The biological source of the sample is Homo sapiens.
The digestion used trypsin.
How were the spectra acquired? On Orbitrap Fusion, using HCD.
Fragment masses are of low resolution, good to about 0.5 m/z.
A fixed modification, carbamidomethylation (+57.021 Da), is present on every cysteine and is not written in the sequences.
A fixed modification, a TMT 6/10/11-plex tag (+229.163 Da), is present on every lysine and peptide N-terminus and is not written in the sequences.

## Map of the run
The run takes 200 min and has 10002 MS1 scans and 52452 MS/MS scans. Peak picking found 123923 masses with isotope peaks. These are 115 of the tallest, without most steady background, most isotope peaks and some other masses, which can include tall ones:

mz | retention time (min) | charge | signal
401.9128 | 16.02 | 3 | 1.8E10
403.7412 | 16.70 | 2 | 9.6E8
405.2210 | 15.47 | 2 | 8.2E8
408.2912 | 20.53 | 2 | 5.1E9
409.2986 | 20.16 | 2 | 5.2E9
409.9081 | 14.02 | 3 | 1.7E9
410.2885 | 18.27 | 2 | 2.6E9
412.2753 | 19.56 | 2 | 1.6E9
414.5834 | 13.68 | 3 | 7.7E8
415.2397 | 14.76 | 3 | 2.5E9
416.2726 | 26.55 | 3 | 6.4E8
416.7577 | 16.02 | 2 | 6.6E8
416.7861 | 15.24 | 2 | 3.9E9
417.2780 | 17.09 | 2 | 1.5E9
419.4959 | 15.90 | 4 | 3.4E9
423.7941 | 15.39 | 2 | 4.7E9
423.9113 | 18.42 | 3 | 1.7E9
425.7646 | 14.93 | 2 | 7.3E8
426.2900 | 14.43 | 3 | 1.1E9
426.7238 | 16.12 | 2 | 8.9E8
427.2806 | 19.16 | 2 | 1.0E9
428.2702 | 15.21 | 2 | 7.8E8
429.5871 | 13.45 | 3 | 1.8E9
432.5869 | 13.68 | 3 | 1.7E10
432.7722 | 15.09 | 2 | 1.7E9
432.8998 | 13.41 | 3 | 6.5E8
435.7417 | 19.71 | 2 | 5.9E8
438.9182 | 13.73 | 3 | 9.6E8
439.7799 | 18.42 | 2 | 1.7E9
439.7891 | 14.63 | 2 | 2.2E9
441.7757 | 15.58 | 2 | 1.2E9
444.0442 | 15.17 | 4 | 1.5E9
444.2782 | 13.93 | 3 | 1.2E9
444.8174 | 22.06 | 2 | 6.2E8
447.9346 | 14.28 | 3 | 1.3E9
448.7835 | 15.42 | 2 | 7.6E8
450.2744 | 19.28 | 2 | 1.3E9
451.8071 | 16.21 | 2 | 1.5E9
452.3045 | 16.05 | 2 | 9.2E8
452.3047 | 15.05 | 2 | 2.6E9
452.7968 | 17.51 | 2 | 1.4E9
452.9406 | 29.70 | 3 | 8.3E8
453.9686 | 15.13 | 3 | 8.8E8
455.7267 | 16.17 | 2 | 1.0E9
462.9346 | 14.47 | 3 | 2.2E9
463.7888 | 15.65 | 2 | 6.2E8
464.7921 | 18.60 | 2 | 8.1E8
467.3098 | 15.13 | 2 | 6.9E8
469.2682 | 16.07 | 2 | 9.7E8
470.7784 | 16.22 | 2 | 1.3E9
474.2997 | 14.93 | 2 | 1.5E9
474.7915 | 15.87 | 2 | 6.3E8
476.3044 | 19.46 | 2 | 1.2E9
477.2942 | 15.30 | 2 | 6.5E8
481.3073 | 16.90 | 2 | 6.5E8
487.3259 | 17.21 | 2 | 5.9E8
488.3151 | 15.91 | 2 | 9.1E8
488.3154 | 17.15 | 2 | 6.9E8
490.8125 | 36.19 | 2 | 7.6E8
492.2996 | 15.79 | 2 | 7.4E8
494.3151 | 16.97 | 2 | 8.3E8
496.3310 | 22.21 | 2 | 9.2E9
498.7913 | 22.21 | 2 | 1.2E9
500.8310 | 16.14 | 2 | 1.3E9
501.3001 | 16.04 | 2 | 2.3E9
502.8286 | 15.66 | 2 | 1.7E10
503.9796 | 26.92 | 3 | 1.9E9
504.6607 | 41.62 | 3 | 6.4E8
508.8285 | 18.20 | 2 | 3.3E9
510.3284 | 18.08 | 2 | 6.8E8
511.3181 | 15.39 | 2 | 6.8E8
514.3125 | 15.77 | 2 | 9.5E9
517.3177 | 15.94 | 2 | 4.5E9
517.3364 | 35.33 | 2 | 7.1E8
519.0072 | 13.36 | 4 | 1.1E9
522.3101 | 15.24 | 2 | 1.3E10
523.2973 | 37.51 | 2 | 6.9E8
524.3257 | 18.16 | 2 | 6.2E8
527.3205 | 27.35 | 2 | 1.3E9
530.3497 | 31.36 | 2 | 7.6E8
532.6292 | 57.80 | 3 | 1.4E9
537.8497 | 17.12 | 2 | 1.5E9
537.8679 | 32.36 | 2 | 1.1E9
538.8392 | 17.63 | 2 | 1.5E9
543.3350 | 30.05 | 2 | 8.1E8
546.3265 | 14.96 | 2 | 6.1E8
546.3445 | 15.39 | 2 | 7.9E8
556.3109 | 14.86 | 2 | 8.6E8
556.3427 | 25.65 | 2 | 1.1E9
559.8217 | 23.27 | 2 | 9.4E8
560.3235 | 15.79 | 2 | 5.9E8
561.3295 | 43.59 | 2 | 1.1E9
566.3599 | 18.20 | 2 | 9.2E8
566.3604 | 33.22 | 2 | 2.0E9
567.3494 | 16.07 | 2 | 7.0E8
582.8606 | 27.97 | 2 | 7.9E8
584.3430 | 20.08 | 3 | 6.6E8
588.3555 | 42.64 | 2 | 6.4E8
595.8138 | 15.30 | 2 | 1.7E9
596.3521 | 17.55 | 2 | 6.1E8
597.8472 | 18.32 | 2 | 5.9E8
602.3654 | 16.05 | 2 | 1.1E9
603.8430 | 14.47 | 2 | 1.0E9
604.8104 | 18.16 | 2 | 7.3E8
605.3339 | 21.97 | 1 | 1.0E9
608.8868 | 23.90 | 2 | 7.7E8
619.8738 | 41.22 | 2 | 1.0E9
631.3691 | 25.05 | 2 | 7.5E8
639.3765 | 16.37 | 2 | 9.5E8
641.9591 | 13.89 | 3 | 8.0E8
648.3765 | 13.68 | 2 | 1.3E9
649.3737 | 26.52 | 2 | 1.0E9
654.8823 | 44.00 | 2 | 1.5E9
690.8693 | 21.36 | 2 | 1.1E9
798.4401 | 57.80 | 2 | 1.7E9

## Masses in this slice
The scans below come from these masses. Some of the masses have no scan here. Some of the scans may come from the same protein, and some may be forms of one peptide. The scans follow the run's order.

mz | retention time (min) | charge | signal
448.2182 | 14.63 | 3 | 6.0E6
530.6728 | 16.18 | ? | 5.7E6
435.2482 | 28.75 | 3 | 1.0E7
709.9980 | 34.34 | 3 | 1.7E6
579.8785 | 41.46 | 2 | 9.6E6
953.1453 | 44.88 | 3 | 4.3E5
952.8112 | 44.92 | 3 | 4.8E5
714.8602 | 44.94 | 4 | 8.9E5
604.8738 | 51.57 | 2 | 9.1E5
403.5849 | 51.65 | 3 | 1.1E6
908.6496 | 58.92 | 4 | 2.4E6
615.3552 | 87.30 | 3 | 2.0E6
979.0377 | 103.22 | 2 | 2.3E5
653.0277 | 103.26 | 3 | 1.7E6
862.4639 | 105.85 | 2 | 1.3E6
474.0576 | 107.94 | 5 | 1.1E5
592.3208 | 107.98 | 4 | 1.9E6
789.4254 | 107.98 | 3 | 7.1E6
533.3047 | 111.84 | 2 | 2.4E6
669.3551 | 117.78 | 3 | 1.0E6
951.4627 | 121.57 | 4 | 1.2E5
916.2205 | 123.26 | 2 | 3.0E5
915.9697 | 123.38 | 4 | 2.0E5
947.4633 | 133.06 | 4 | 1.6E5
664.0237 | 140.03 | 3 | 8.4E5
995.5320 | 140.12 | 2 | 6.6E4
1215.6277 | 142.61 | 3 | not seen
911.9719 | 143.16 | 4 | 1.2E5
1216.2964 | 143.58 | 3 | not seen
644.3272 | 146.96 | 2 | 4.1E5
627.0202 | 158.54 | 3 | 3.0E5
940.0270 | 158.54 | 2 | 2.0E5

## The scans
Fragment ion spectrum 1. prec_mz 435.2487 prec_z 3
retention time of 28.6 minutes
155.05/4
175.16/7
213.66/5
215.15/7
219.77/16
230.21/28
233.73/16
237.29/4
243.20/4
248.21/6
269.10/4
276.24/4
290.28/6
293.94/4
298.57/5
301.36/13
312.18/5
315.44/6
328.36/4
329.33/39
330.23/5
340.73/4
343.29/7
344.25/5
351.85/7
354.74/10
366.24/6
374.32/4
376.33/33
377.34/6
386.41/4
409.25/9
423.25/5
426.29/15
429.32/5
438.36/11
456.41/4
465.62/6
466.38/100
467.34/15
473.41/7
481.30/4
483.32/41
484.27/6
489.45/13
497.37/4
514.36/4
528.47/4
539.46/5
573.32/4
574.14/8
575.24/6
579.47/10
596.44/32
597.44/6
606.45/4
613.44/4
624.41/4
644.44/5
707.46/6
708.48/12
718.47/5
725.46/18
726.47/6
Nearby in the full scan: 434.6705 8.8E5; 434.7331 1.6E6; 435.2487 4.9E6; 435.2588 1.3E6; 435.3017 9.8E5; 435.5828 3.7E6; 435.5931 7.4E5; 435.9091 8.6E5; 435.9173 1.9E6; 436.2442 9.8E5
Top hit: unassigned

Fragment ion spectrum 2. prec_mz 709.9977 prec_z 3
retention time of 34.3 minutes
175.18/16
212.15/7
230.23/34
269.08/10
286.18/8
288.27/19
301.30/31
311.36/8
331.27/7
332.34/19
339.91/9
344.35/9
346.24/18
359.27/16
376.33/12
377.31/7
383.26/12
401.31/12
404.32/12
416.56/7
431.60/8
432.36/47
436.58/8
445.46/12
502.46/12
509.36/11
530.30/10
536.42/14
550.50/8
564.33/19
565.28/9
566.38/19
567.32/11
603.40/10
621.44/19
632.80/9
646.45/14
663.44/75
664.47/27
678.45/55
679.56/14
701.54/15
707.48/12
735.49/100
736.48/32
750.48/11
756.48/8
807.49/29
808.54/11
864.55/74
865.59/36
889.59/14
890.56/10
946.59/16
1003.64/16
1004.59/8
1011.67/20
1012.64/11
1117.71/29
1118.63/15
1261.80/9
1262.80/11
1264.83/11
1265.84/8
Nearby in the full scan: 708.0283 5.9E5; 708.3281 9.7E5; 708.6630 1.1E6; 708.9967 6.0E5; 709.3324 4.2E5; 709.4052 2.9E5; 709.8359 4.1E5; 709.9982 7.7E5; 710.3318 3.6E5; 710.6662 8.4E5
Top hit: NGYGGGPGGGNFGGSPGYGGGR
Confidence in the match: firm
Lower-ranked matches: none close
Assigned peaks: y1 175.18, y7(2+) 332.34, b5(2+) 339.91, b1 344.35, y4 346.24, b2-18 383.26, b2 401.31, y9(2+) 404.32, b8(2+) 445.46, b10(2+) 502.46, y5 509.36, a3 536.42, b11-18(2+) 550.50, b3 564.33, b3 13C 565.28, y6 566.38, b4-18 603.40, b4 621.44, b12(2+) 632.80, y7-17 646.45, y7 663.44, y7 13C 664.47, b5 678.45, b5 13C 679.56, a6 707.48, b6 735.49, b6 13C 736.48, y8 750.48, y9 807.49, y9 13C 808.54, y10 864.55, y10 13C 865.59, b8 889.59, b8 13C 890.56, b9 946.59, b10 1003.64, b10 13C 1004.59, y11 1011.67, y11 13C 1012.64, b11 1117.71, b11 13C 1118.63, b12 1264.83, b12 13C 1265.84

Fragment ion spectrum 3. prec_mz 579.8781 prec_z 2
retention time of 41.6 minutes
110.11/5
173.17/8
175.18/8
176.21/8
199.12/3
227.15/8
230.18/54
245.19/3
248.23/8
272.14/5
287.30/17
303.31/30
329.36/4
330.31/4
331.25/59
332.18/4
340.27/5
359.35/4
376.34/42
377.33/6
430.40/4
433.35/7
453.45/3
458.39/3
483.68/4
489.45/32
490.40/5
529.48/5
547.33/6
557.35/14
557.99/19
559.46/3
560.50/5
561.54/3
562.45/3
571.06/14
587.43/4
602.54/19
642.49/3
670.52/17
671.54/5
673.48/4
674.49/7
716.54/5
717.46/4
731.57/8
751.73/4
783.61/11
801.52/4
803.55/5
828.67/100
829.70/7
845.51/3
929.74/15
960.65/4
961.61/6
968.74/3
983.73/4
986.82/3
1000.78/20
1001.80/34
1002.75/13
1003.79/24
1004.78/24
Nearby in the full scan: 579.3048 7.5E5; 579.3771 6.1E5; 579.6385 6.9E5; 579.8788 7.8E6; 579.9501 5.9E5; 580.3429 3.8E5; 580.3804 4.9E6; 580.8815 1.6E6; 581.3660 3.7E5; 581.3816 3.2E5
Top hit: no peptide assigned

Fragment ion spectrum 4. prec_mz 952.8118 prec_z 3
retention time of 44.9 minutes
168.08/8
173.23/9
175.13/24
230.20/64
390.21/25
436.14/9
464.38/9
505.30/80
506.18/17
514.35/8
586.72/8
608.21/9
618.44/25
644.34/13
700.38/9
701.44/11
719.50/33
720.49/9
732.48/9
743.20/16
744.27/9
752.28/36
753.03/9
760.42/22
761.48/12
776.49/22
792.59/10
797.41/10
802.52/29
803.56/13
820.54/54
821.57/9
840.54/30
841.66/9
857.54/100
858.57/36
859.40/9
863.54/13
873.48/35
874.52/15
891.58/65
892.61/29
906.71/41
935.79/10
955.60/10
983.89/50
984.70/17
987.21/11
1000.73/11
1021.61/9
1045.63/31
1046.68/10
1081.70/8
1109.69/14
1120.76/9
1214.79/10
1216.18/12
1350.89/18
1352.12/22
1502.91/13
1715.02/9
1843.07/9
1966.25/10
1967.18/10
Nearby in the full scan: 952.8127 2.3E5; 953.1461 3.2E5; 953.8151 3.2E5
Top hit: CDITTAPGPPDQCKPPQVTCR
Confidence in the match: firm
Lower-ranked matches: none close
Assigned peaks: y1 175.13, b1 390.21, b2 505.30, b2 13C 506.18, y8(2+) 608.21, b3 618.44, b4-18 701.44, b4 719.50, b4 13C 720.49, y10-18(2+) 743.20, y10(2+) 752.28, y6 760.42, y6 13C 761.48, b5-18 802.52, b5-18 13C 803.56, b5 820.54, b5 13C 821.57, y7-17 840.54, y7-17 13C 841.66, y7 857.54, y7 13C 858.57, a6 863.54, b6-18 873.48, b6-18 13C 874.52, b6 891.58, b6 13C 892.61, y13(2+) 906.71, y15(2+) 983.89, b14(2+) 1000.73, b8 1045.63, b8 13C 1046.68, y8 1214.79, y10 1502.91, y12 1715.02

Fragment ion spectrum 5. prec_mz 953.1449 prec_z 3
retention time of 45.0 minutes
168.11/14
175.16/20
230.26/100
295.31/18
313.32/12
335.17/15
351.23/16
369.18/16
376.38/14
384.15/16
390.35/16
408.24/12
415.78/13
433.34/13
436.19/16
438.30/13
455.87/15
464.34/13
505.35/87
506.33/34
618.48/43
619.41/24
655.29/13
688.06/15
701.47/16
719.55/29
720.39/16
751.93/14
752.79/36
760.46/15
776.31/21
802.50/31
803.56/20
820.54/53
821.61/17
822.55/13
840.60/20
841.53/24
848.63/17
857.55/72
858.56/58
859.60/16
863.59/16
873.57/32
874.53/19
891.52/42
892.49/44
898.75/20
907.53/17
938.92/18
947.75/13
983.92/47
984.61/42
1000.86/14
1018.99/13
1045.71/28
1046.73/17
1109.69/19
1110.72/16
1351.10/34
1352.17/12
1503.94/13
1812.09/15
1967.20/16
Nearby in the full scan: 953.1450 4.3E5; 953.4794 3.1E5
Top hit: CDITTAPGPPDQCKPPQVTCR with an M+1 precursor
Confidence in the match: good
Lower-ranked matches: none close
Assigned peaks: y2(2+) 168.11, y1 175.16, y2 335.17, b1 390.35, y3 436.19, b2 505.35, b2 13C 506.33, b3 618.48, y9(2+) 688.06, b4-18 701.47, b4 719.55, b4 13C 720.39, y10(2+) 751.93, y6 760.46, b5-18 802.50, b5-18 13C 803.56, b5 820.54, b5 13C 821.61, y7-17 840.60, y7 857.55, a6 863.59, b6-18 873.57, b6-18 13C 874.53, b6 891.52, y15(2+) 983.92, b14(2+) 1000.86, y16(2+) 1018.99, b8 1045.71, b8 13C 1046.73, y13 1812.09

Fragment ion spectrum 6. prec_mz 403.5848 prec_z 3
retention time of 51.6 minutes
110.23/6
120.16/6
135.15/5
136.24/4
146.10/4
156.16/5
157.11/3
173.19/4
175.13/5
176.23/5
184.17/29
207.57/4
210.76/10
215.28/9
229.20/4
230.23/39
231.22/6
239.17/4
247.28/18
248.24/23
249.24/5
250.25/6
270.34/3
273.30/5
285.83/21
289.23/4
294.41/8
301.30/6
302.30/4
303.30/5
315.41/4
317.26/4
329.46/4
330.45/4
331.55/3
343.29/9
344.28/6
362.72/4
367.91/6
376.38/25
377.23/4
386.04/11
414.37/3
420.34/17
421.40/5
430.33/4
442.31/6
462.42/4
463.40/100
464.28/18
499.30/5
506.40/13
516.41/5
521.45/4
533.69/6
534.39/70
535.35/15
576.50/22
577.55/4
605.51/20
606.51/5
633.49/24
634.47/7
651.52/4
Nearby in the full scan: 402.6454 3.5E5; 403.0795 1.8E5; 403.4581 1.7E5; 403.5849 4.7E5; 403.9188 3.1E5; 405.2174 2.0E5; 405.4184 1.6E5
Top hit: AQFGISK
Confidence in the match: good
Lower-ranked matches: none close
Assigned peaks: immonium F 120.16, b2(2+) 215.28, a1 273.30, b1 301.30, y1 376.38, y1 13C 377.23, y2 463.40, y2 13C 464.28, y3 576.50, y3 13C 577.55, y4 or b4 633.49

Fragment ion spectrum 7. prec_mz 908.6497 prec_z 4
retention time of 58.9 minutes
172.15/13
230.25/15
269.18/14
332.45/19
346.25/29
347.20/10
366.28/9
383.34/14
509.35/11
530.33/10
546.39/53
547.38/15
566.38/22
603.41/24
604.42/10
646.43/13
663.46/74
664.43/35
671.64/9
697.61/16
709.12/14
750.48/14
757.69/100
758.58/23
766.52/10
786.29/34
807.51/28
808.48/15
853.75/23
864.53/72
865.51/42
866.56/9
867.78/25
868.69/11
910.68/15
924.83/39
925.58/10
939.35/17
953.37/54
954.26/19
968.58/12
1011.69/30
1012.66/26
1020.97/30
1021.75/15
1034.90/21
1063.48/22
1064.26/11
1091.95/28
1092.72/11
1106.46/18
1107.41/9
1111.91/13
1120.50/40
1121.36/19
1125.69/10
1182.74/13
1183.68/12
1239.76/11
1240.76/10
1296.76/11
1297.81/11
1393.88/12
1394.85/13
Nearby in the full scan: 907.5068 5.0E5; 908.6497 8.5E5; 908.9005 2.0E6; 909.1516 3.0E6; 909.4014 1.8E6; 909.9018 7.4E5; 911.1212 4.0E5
Relative to scan 2, this peptide measures about 1503.60 Da heavier. Shared peaks include scan 2's y5, y6, y7, y7(2+), y8, y9, y10 and y11.
Top hit: GGSDGYGSGR[Methyl]GFGDGYNGYGGGPGGGNFGGSPGYGGGR
Confidence in the match: fair
Lower-ranked matches: GGSDGYGSGRGFGD[Methyl]GYNGYGGGPGGGNFGGSPGYGGGR - speculative
Assigned peaks for the leading candidate: y7(2+) 332.45, y4 346.25, y5 509.35, b4 546.39, b4 13C 547.38, y6 566.38, b5 603.41, b5 13C 604.42, y7-17 646.43, y7 663.46, y7 13C 664.43, b12(2+) 671.64, y16(2+) 697.61, y8 750.48, b14(2+) 757.69, b6 766.52, b15(2+) 786.29, y9 807.51, y9 13C 808.48, y10 864.53, y10 13C 865.51, b16(2+) 867.78, b17(2+) 924.83, b18(2+) 953.37, y11 1011.69, b19(2+) 1034.90, y12 1125.69, y13 1182.74, y13 13C 1183.68, y14 1239.76, y14 13C 1240.76, y15 1296.76, y15 13C 1297.81, y16 1393.88

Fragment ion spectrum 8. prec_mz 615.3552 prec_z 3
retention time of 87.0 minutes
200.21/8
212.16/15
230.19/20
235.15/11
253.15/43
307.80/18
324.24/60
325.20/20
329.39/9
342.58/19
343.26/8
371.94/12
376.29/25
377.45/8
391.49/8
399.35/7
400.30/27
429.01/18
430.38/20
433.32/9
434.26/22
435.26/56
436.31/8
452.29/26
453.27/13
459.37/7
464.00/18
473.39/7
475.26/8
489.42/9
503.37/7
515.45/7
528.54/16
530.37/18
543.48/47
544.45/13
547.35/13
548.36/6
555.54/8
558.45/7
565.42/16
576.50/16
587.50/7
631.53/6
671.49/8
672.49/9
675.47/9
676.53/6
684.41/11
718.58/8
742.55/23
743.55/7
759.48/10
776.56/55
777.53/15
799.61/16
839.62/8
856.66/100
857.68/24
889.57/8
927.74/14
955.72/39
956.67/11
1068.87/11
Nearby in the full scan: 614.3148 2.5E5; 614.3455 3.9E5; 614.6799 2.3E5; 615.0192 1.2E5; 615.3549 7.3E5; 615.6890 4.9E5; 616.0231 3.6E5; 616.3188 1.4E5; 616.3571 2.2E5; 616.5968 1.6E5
Top hit: unidentified

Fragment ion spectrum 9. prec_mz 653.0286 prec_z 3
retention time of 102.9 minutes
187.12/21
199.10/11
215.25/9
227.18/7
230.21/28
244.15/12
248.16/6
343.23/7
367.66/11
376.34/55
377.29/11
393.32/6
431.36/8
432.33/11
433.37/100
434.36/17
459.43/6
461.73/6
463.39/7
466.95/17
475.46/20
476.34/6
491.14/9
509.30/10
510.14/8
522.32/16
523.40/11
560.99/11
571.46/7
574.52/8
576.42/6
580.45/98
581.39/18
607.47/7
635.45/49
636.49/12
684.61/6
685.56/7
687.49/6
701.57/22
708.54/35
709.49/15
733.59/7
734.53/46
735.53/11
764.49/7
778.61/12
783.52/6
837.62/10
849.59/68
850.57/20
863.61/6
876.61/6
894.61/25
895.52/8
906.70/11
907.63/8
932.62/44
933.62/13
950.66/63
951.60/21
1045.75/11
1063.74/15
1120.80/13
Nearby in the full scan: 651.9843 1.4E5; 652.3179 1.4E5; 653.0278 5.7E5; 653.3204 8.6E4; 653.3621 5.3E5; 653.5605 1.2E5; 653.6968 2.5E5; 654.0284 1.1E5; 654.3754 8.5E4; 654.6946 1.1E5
Top hit: YEIVDTLGEGAFGK
Confidence in the match: firm
Lower-ranked matches: none close
Assigned peaks: y1 376.34, y1 13C 377.29, b1 393.32, y2 433.37, y2 13C 434.36, b2 522.32, b8(2+) 560.99, y3 580.45, y3 13C 581.39, a3 607.47, b3 635.45, b3 13C 636.49, y5 708.54, y5 13C 709.49, b4 734.53, b4 13C 735.53, y6 837.62, b5 849.59, b5 13C 850.57, y7-18 876.61, y7 894.61, y7 13C 895.52, b6-18 932.62, b6-18 13C 933.62, b6 950.66, b6 13C 951.60, b7 1063.74, b8 1120.80

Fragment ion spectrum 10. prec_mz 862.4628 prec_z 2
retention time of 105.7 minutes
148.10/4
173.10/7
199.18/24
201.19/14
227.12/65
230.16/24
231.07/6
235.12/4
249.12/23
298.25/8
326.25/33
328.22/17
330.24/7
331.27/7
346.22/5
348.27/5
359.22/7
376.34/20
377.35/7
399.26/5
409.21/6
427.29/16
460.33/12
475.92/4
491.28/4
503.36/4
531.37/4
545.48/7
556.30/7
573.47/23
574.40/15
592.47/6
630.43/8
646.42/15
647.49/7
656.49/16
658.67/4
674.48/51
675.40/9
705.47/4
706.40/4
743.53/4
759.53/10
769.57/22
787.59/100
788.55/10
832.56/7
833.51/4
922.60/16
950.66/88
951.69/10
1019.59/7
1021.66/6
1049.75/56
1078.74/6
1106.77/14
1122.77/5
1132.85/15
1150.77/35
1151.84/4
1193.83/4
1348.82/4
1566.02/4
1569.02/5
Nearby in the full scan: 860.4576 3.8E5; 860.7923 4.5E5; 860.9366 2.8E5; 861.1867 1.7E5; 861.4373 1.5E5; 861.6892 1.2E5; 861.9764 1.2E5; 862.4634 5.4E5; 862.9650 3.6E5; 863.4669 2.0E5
Top hit: ETLTLYVTPEVTE
Confidence in the match: firm
Lower-ranked matches: none close
Assigned peaks: y1 148.10, y2 249.12, y3-18 330.24, y3 348.27, b1 359.22, b2 460.33, a3 545.48, y5-18 556.30, b3 573.47, y5 574.40, a4 646.42, b4-18 656.49, b4 674.48, y6 675.40, a5 759.53, b5-18 769.57, b5 787.59, b5 13C 788.55, a6 922.60, b6 950.66, b6 13C 951.69, a7 1021.66, b7 1049.75, a8 1122.77, b8-18 1132.85, b8 1150.77, b8 13C 1151.84

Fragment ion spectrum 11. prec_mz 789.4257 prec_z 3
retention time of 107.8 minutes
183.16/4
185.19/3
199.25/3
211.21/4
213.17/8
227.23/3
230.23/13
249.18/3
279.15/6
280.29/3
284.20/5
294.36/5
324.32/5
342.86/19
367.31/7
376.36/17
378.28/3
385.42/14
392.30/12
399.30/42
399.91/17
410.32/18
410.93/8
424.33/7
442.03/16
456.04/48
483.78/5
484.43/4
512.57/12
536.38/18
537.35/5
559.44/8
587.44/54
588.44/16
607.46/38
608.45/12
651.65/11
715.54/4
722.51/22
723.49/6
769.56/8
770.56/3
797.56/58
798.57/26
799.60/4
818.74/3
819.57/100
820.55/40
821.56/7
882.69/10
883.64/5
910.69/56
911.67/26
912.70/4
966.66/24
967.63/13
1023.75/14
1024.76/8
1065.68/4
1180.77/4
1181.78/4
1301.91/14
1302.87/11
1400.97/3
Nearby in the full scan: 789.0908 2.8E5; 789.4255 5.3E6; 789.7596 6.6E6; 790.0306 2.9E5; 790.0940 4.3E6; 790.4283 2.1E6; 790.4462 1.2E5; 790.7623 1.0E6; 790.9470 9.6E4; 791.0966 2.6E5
Top hit: HGYPLIIYDVFPDACK
Confidence in the match: firm
Lower-ranked matches: none close
Assigned peaks: b3(2+) 294.36, b4(2+) 342.86, b1 367.31, y1 376.36, b5(2+) 399.30, y5(2+) 410.32, b2 424.33, b6(2+) 456.04, y6(2+) 483.78, b7(2+) 512.57, y2 536.38, y2 13C 537.35, a3 559.44, b3 587.44, b3 13C 588.44, y3 607.46, y3 13C 608.45, b9(2+) 651.65, y4 722.51, y4 13C 723.49, a5 769.56, b5 797.56, b5 13C 798.57, y5 819.57, y5 13C 820.55, a6 882.69, b6 910.69, b6 13C 911.67, y6 966.66, y6 13C 967.63, b7 1023.75, b7 13C 1024.76, y7 1065.68, y8 1180.77, y8 13C 1181.78, b9 1301.91, b9 13C 1302.87, b10 1400.97

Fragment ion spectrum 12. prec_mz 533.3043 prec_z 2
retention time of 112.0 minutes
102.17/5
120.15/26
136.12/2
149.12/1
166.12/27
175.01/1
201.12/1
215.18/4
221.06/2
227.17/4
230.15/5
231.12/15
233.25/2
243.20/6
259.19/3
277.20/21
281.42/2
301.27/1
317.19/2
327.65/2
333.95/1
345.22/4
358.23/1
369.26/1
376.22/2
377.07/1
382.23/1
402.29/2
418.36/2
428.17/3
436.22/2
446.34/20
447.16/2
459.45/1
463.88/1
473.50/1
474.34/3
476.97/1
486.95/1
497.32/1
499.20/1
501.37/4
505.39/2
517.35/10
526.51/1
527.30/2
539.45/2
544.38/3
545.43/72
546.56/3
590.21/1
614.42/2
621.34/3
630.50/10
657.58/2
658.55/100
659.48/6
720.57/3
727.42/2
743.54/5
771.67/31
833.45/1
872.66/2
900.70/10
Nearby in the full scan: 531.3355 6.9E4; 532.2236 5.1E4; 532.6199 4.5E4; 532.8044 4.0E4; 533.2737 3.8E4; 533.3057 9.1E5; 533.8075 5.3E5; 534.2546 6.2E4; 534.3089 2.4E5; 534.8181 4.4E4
Top hit: DTVLLEF
Confidence in the match: firm
Lower-ranked matches: none close
Assigned peaks: immonium F 120.15, y1 166.12, y2-18 277.20, b1 345.22, a2 418.36, b2 446.34, b2 13C 447.16, a3 517.35, b3-18 527.30, b3 545.43, b3 13C 546.56, a4 630.50, b4 658.55, b4 13C 659.48, a5 743.54, b5 771.67, a6 872.66, b6 900.70

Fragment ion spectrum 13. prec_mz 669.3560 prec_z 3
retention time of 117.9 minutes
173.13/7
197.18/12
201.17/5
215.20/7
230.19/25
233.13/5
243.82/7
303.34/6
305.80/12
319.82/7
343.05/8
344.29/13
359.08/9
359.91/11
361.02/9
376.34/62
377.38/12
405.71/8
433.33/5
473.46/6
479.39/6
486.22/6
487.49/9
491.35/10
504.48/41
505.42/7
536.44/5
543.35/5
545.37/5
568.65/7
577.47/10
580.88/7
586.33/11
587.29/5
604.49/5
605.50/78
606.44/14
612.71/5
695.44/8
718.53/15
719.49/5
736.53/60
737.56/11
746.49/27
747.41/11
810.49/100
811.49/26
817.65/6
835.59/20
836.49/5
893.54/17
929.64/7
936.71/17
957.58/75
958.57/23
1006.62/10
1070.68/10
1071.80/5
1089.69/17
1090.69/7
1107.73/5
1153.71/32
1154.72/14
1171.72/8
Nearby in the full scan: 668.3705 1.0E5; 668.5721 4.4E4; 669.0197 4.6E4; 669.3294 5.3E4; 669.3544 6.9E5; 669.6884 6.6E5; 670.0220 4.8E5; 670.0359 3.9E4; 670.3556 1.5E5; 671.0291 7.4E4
Top hit: M[Oxidation]NFGDFLTVMTQK
Confidence in the match: firm
Lower-ranked matches: none close
Assigned peaks: y3(2+) 303.34, y1 376.34, b6(2+) 479.39, y2-17 487.49, b2 491.35, y2 504.48, y2 13C 505.42, b8-18(2+) 577.47, b8(2+) 586.33, y3 605.50, y3 13C 606.44, b4 695.44, y4-18 718.53, y4 736.53, y4 13C 737.56, b5 810.49, b5 13C 811.49, y5-18 817.65, y5 835.59, y5 13C 836.49, y6 936.71, b6 957.58, b6 13C 958.57, b7 1070.68, b7 13C 1071.80, b8-18 1153.71, b8-18 13C 1154.72, b8 1171.72

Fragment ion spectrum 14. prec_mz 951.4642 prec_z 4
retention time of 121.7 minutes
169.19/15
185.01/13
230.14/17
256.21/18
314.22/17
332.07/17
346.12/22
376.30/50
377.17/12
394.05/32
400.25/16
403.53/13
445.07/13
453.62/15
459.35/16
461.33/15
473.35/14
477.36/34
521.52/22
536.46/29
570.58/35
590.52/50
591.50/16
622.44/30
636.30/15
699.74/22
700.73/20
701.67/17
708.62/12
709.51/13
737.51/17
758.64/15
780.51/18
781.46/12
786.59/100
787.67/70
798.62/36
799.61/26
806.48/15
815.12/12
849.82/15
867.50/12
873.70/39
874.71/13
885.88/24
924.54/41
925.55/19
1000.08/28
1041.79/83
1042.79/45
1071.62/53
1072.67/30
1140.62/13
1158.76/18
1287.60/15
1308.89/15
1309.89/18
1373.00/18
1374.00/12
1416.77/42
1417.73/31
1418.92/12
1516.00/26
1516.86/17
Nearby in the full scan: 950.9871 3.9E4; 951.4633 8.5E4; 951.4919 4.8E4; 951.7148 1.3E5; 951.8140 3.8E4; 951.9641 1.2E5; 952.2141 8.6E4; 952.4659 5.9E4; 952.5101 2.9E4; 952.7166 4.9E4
Top hit: NDYGTSGFSEEVLYYTSGCAPSM[Oxidation]PASPVLTK
Confidence in the match: firm
Lower-ranked matches: none close
Assigned peaks: y1 376.30, y1 13C 377.17, y5(2+) 394.05, b2 459.35, y2 477.36, y8(2+) 521.52, y3 590.52, y3 13C 591.50, b3 622.44, b12(2+) 758.64, b5 780.51, y5 786.59, b13(2+) 815.12, b6 867.50, y6 873.70, b7 924.54, b7 13C 925.55, y8 1041.79, y8 13C 1042.79, b8 1071.62, b8 13C 1072.67, b9-18 1140.62, b9 1158.76, b10 1287.60, y11 or b23-18(2+) 1373.00, b11 1416.77, b11 13C 1417.73

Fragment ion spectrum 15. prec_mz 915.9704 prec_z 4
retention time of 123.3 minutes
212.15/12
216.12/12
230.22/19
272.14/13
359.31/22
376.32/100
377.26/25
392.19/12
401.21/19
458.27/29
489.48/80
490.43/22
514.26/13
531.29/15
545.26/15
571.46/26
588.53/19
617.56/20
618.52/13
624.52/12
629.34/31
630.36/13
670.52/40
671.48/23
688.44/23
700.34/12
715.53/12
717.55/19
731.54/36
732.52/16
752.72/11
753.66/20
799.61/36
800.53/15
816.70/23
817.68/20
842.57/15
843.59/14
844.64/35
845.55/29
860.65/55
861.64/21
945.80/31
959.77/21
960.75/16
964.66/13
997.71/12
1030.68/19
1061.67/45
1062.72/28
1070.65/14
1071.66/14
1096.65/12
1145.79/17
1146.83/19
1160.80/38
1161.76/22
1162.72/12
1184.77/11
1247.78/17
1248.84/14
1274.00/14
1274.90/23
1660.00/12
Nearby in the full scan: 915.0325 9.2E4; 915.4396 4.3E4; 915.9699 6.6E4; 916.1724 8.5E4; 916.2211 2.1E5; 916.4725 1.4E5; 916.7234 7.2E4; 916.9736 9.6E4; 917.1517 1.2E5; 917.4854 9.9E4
Top hit: EVLVEDM[Oxidation]VSQEEAQGLPSSELDAVENQLK
Confidence in the match: firm
Lower-ranked matches: none close
Assigned peaks: b1 359.31, y1 376.32, y1 13C 377.26, y2 489.48, y2 13C 490.43, b3 571.46, y3 617.56, b4 670.52, b4 13C 671.48, y4 731.54, y4 13C 732.52, b5 799.61, b5 13C 800.53, y5-18 842.57, y5 860.65, y5 13C 861.64, b15(2+) 945.80, y6 959.77, y6 13C 960.75, y7 1030.68, b7 1061.67, b7 13C 1062.72, y8 1145.79, b8 1160.80, b8 13C 1161.76, b9 1247.78, b9 13C 1248.84

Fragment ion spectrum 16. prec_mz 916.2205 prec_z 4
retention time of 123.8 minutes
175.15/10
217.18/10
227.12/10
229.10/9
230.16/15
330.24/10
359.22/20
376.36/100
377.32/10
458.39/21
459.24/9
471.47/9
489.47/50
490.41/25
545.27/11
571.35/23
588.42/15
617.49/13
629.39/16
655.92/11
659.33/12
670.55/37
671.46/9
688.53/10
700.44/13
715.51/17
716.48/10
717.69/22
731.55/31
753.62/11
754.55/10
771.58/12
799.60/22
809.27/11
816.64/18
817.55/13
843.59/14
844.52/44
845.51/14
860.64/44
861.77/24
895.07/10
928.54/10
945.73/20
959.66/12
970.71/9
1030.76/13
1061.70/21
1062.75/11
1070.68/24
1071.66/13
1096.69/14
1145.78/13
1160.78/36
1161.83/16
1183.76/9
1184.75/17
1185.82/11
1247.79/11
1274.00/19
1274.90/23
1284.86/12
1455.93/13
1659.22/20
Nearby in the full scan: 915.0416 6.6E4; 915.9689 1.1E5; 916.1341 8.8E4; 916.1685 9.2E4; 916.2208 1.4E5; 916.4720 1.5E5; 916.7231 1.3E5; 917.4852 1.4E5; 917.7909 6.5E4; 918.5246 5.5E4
Top hit: EVLVEDM[Oxidation]VSQEEAQGLPSSELDAVENQLK with an M+1 precursor
Confidence in the match: firm
Lower-ranked matches: none close
Assigned peaks: b1 359.22, y1 376.36, y1 13C 377.32, b2 458.39, y2-18 471.47, y2 489.47, b3 571.35, y3 617.49, b4 670.55, b4 13C 671.46, y4 731.55, a5 771.58, b5 799.60, y5-17 843.59, y5 860.64, y5 13C 861.77, b15(2+) 945.73, y6 959.66, y7 1030.76, b7 1061.70, b7 13C 1062.75, y8 1145.78, b8 1160.78, b8 13C 1161.83, b9 1247.79

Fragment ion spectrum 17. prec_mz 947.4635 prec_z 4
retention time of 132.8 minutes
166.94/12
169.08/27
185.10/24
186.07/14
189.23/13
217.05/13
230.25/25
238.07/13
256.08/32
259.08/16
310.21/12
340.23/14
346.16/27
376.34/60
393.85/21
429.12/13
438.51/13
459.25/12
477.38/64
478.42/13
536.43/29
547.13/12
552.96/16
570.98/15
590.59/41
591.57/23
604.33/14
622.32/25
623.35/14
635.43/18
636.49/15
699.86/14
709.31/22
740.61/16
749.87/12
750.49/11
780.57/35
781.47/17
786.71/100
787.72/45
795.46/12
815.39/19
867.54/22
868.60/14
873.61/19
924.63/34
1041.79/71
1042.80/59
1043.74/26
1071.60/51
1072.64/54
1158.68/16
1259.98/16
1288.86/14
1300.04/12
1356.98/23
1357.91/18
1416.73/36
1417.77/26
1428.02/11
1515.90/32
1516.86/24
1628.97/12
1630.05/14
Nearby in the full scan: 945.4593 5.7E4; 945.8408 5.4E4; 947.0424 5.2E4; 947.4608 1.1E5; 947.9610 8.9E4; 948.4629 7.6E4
Relative to scan 14, this peptide measures about 16.00 Da lighter. Shared peaks include scan 14's b11, y1, y2, y3, y5, y5(2+), y6 and y8.
Top hit: NDYGTSGFSEEVLYYTSGCAPSMPASPVLTK
Confidence in the match: firm
Lower-ranked matches: none close
Assigned peaks: y1 376.34, y5(2+) 393.85, b2 459.25, y2 477.38, y2 13C 478.42, y3 590.59, b3-18 604.33, b3 622.32, b5 780.57, b5 13C 781.47, y5 786.71, y5 13C 787.72, b6 867.54, b6 13C 868.60, y6 873.61, b7 924.63, y8 1041.79, y8 13C 1042.80, b8 1071.60, b9 1158.68, y10 1259.98, y11 1356.98, y11 13C 1357.91, b11 1416.73, b11 13C 1417.77, y12 1428.02, b12 1515.90, b12 13C 1516.86, b13 1628.97, b13 13C 1630.05

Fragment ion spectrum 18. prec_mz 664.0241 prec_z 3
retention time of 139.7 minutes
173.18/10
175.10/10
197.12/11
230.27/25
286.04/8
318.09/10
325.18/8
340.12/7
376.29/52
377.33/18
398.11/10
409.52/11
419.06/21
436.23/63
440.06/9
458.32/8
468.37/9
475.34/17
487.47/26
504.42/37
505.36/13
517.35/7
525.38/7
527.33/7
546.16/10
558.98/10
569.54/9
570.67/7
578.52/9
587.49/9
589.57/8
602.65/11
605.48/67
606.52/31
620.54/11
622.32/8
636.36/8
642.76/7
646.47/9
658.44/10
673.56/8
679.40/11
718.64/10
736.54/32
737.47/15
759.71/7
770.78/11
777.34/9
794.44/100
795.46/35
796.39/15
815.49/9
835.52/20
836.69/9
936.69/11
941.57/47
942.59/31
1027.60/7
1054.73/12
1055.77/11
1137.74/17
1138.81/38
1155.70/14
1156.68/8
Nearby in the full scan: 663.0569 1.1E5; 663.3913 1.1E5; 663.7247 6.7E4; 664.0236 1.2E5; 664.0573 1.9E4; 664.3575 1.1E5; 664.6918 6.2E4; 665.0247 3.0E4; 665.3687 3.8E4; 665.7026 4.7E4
Against scan 13, the neutral mass is about 16.00 Da lighter. Recurring here: that scan's y1, y2, y3, y4, y5 and y6. Moved by the same mass: scan 13's b2 to 475.34, b4 to 679.40, b5 to 794.44, b6 to 941.57, b7 to 1054.73.
Top hit: MNFGDFLTVMTQK
Confidence in the match: firm
Lower-ranked matches: none close
Assigned peaks: y1 376.29, y1 13C 377.33, b2-17 458.32, b2 475.34, y2 504.42, y2 13C 505.36, y7(2+) 525.38, b8-18(2+) 569.54, b8(2+) 578.52, y3-18 587.49, y3 605.48, y3 13C 606.52, b3 622.32, prec-18(3+) 658.44, b4 679.40, y4 736.54, y4 13C 737.47, b5-17 777.34, b5 794.44, b5 13C 795.46, y12(2+) 815.49, y5 835.52, y5 13C 836.69, y6 936.69, b6 941.57, b6 13C 942.59, b7 1054.73, b8 1155.70, b8 13C 1156.68

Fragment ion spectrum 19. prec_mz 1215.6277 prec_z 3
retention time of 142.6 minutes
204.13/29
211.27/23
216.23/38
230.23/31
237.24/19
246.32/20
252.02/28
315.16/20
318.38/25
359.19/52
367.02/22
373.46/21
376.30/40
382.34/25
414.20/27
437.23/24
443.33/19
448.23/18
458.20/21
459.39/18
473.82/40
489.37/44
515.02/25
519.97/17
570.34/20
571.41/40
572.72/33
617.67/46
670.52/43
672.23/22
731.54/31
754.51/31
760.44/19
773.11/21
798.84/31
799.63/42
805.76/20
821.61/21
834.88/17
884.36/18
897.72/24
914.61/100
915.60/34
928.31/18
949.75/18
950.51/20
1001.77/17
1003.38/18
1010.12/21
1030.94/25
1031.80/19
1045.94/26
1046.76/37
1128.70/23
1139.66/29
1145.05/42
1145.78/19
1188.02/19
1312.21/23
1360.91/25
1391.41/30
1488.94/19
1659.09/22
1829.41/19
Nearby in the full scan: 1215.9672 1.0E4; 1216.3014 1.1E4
Against scan 15, the neutral mass is about 15.99 Da lighter. Shared peaks include scan 15's b3, b4, b5, y1, y2, y3, y4 and y8.
Top hit: EVLVEDMVSQEEAQGLPSSELDAVENQLK
Confidence in the match: firm
Lower-ranked matches: none close
Assigned peaks: b1 359.19, y1 376.30, b2 or b6(2+) 458.20, y2 489.37, b3 571.41, y3 617.67, b4 670.52, y4 731.54, b5 799.63, b6 914.61, b6 13C 915.60, y8-17 1128.70, y8 1145.78, y13 1659.09

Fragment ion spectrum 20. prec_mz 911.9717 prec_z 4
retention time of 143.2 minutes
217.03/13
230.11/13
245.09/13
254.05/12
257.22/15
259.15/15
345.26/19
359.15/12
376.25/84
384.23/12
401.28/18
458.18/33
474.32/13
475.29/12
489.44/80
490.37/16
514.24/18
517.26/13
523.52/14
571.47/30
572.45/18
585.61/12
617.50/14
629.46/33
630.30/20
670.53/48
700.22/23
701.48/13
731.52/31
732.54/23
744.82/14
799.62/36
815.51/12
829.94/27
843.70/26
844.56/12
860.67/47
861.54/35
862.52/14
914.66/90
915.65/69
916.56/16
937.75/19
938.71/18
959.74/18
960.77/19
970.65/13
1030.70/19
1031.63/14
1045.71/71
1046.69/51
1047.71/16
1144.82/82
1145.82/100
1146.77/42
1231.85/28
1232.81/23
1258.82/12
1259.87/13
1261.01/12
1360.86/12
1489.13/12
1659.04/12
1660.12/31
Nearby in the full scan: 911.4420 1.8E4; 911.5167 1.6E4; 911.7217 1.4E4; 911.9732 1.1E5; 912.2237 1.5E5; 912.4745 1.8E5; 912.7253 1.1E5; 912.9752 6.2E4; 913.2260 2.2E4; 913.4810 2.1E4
Same neutral mass as scan 19, in a different charge state. The peaks in common include that scan's b5, b6, y1, y2, y3, y4, y8 and y13.
Top hit: EVLVEDMVSQEEAQGLPSSELDAVENQLK
Confidence in the match: firm
Lower-ranked matches: none close
Assigned peaks: y1 376.25, y2 489.44, y2 13C 490.37, b7(2+) 523.52, b3 571.47, y3 617.50, b4 670.53, y4 731.52, b5 799.62, y5-17 843.70, y5-17 13C 844.56, y5 860.67, b6 914.66, b15(2+) 937.75, y6 959.74, y7 1030.70, y7 13C 1031.63, b7 1045.71, b7 13C 1046.69, b8 1144.82, y8 1145.82, y8 13C 1146.77, b9 1231.85, b9 13C 1232.81, y9 1258.82, y13 1659.04

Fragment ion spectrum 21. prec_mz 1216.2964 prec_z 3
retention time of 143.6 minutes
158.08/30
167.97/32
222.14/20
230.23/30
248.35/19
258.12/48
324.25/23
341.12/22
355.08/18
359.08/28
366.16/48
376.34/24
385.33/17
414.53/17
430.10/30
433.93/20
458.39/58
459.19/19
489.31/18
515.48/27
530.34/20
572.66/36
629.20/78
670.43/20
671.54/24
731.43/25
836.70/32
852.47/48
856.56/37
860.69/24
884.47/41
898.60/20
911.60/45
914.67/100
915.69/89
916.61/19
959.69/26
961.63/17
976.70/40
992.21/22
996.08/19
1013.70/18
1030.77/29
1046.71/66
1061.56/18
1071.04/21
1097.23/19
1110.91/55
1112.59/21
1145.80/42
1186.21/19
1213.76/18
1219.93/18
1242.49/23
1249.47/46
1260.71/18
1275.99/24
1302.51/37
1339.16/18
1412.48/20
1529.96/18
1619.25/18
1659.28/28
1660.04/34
Top hit: EVLVEDMVSQEEAQGLPSSELDAVENQLK with an M+2 precursor
Confidence in the match: good
Lower-ranked matches: none close
Assigned peaks: y1 376.34, b2 458.39, b4 670.43, y5 860.69, b6 914.67, y6 959.69, y7-17 1013.70, y7 1030.77, y8 1145.80, b9-18 1213.76

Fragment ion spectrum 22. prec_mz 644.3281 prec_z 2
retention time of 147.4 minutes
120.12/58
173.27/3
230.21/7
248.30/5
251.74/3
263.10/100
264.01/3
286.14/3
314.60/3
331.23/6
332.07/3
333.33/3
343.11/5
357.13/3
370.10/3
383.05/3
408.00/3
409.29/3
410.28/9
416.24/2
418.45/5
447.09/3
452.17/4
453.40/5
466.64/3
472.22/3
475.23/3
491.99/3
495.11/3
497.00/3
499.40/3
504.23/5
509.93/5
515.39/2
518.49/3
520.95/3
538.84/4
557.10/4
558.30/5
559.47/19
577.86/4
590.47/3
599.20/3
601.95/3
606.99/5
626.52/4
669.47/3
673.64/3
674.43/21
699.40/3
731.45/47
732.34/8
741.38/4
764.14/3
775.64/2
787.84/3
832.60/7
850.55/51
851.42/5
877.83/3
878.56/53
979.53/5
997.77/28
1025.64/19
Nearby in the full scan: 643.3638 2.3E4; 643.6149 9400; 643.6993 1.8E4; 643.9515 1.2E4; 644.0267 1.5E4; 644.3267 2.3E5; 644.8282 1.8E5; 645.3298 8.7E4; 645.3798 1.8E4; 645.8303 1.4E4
Top hit: TLDDGFFPF
Confidence in the match: good
Lower-ranked matches: none close
Assigned peaks: immonium F 120.12, y2 263.10, b1 331.23, y3 410.28, b3 559.47, b4 674.43, b5 731.45, b5 13C 732.34, a6 850.55, b6 878.56, b7 1025.64

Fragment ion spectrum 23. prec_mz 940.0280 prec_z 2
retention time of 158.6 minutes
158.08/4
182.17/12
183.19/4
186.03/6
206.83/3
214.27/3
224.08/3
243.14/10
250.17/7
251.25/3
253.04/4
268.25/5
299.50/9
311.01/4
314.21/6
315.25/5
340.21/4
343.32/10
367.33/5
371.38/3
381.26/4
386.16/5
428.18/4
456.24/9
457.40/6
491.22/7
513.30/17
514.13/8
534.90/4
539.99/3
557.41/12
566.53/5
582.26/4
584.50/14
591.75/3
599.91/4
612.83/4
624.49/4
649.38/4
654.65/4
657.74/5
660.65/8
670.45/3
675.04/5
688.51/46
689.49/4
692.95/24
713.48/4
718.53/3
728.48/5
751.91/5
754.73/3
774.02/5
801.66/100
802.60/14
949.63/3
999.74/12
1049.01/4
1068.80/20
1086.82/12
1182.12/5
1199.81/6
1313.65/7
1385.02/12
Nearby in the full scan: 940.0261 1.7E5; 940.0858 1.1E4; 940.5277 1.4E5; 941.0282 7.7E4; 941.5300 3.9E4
Top hit: IITMLPTSINAIEAY
Confidence in the match: firm
Lower-ranked matches: none close
Assigned peaks: y1 182.17, y2 253.04, b1 343.32, b2 456.24, b3 557.41, y5 566.53, a4 660.65, b4-18 670.45, b4 688.51, b4 13C 689.49, b5 801.66, b5 13C 802.60, b7 999.74, b8-18 1068.80, b8 1086.82, b9 1199.81, b11 1385.02

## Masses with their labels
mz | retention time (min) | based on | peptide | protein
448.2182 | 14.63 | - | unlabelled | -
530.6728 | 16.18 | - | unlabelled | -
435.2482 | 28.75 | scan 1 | unlabelled | -
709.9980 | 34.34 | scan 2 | NGYGGGPGGGNFGGSPGYGGGR | HNRNPA2B1
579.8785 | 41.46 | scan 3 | unlabelled | -
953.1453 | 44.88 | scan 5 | CDITTAPGPPDQCKPPQVTCR with an M+1 precursor | FNDC3A
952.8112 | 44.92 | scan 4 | CDITTAPGPPDQCKPPQVTCR | FNDC3A
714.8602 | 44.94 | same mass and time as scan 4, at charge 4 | CDITTAPGPPDQCKPPQVTCR | FNDC3A
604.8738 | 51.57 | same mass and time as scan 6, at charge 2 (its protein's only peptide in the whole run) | AQFGISK | NME8 (rests on one peptide)
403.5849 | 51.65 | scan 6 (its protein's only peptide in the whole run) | AQFGISK | NME8 (rests on one peptide)
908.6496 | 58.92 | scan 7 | GGSDGYGSGR[Methyl]GFGDGYNGYGGGPGGGNFGGSPGYGGGR (uncertain) | HNRNPA2B1, if the peptide is right
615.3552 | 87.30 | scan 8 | unlabelled | -
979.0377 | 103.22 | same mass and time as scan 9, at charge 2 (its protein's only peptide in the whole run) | YEIVDTLGEGAFGK | CLK1 (or a close relative) (rests on one peptide)
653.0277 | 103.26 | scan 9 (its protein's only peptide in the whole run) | YEIVDTLGEGAFGK | CLK1 (or a close relative) (rests on one peptide)
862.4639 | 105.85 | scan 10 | ETLTLYVTPEVTE | HTRA2
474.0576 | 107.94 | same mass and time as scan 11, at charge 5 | HGYPLIIYDVFPDACK | HIBADH
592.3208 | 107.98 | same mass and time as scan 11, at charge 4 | HGYPLIIYDVFPDACK | HIBADH
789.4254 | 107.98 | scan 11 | HGYPLIIYDVFPDACK | HIBADH
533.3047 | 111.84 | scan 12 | DTVLLEF | PDIA4
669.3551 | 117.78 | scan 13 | M[Oxidation]NFGDFLTVMTQK | CETN2
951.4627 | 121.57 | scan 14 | NDYGTSGFSEEVLYYTSGCAPSM[Oxidation]PASPVLTK | FNDC3A
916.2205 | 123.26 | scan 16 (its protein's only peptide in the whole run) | EVLVEDM[Oxidation]VSQEEAQGLPSSELDAVENQLK with an M+1 precursor | ZNF24 (rests on one peptide)
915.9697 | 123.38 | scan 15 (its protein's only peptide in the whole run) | EVLVEDM[Oxidation]VSQEEAQGLPSSELDAVENQLK | ZNF24 (rests on one peptide)
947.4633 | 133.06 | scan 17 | NDYGTSGFSEEVLYYTSGCAPSMPASPVLTK | FNDC3A
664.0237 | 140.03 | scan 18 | MNFGDFLTVMTQK | CETN2
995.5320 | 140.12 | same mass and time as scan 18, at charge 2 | MNFGDFLTVMTQK | CETN2
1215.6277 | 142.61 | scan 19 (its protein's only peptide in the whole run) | EVLVEDMVSQEEAQGLPSSELDAVENQLK | ZNF24 (rests on one peptide)
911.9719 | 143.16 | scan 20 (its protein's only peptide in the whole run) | EVLVEDMVSQEEAQGLPSSELDAVENQLK | ZNF24 (rests on one peptide)
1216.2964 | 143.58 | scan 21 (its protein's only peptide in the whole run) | EVLVEDMVSQEEAQGLPSSELDAVENQLK with an M+2 precursor | ZNF24 (rests on one peptide)
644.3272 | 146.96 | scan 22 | TLDDGFFPF | YLPM1
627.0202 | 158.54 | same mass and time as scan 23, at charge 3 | IITMLPTSINAIEAY | HIBADH
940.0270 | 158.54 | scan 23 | IITMLPTSINAIEAY | HIBADH

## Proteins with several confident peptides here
- Scans 4, 5, 14 and 17: 2 peptides of Fibronectin type-III domain-containing protein 3A (FNDC3A, Q9Y2H6). These scans cover residues 447-477 and 750-770 of its 1198 residues.
- Scans 11 and 23: 2 peptides of 3-hydroxyisobutyrate dehydrogenase, mitochondrial (HIBADH, P31937). These scans cover residues 61-76 and 99-113 of its 336 residues.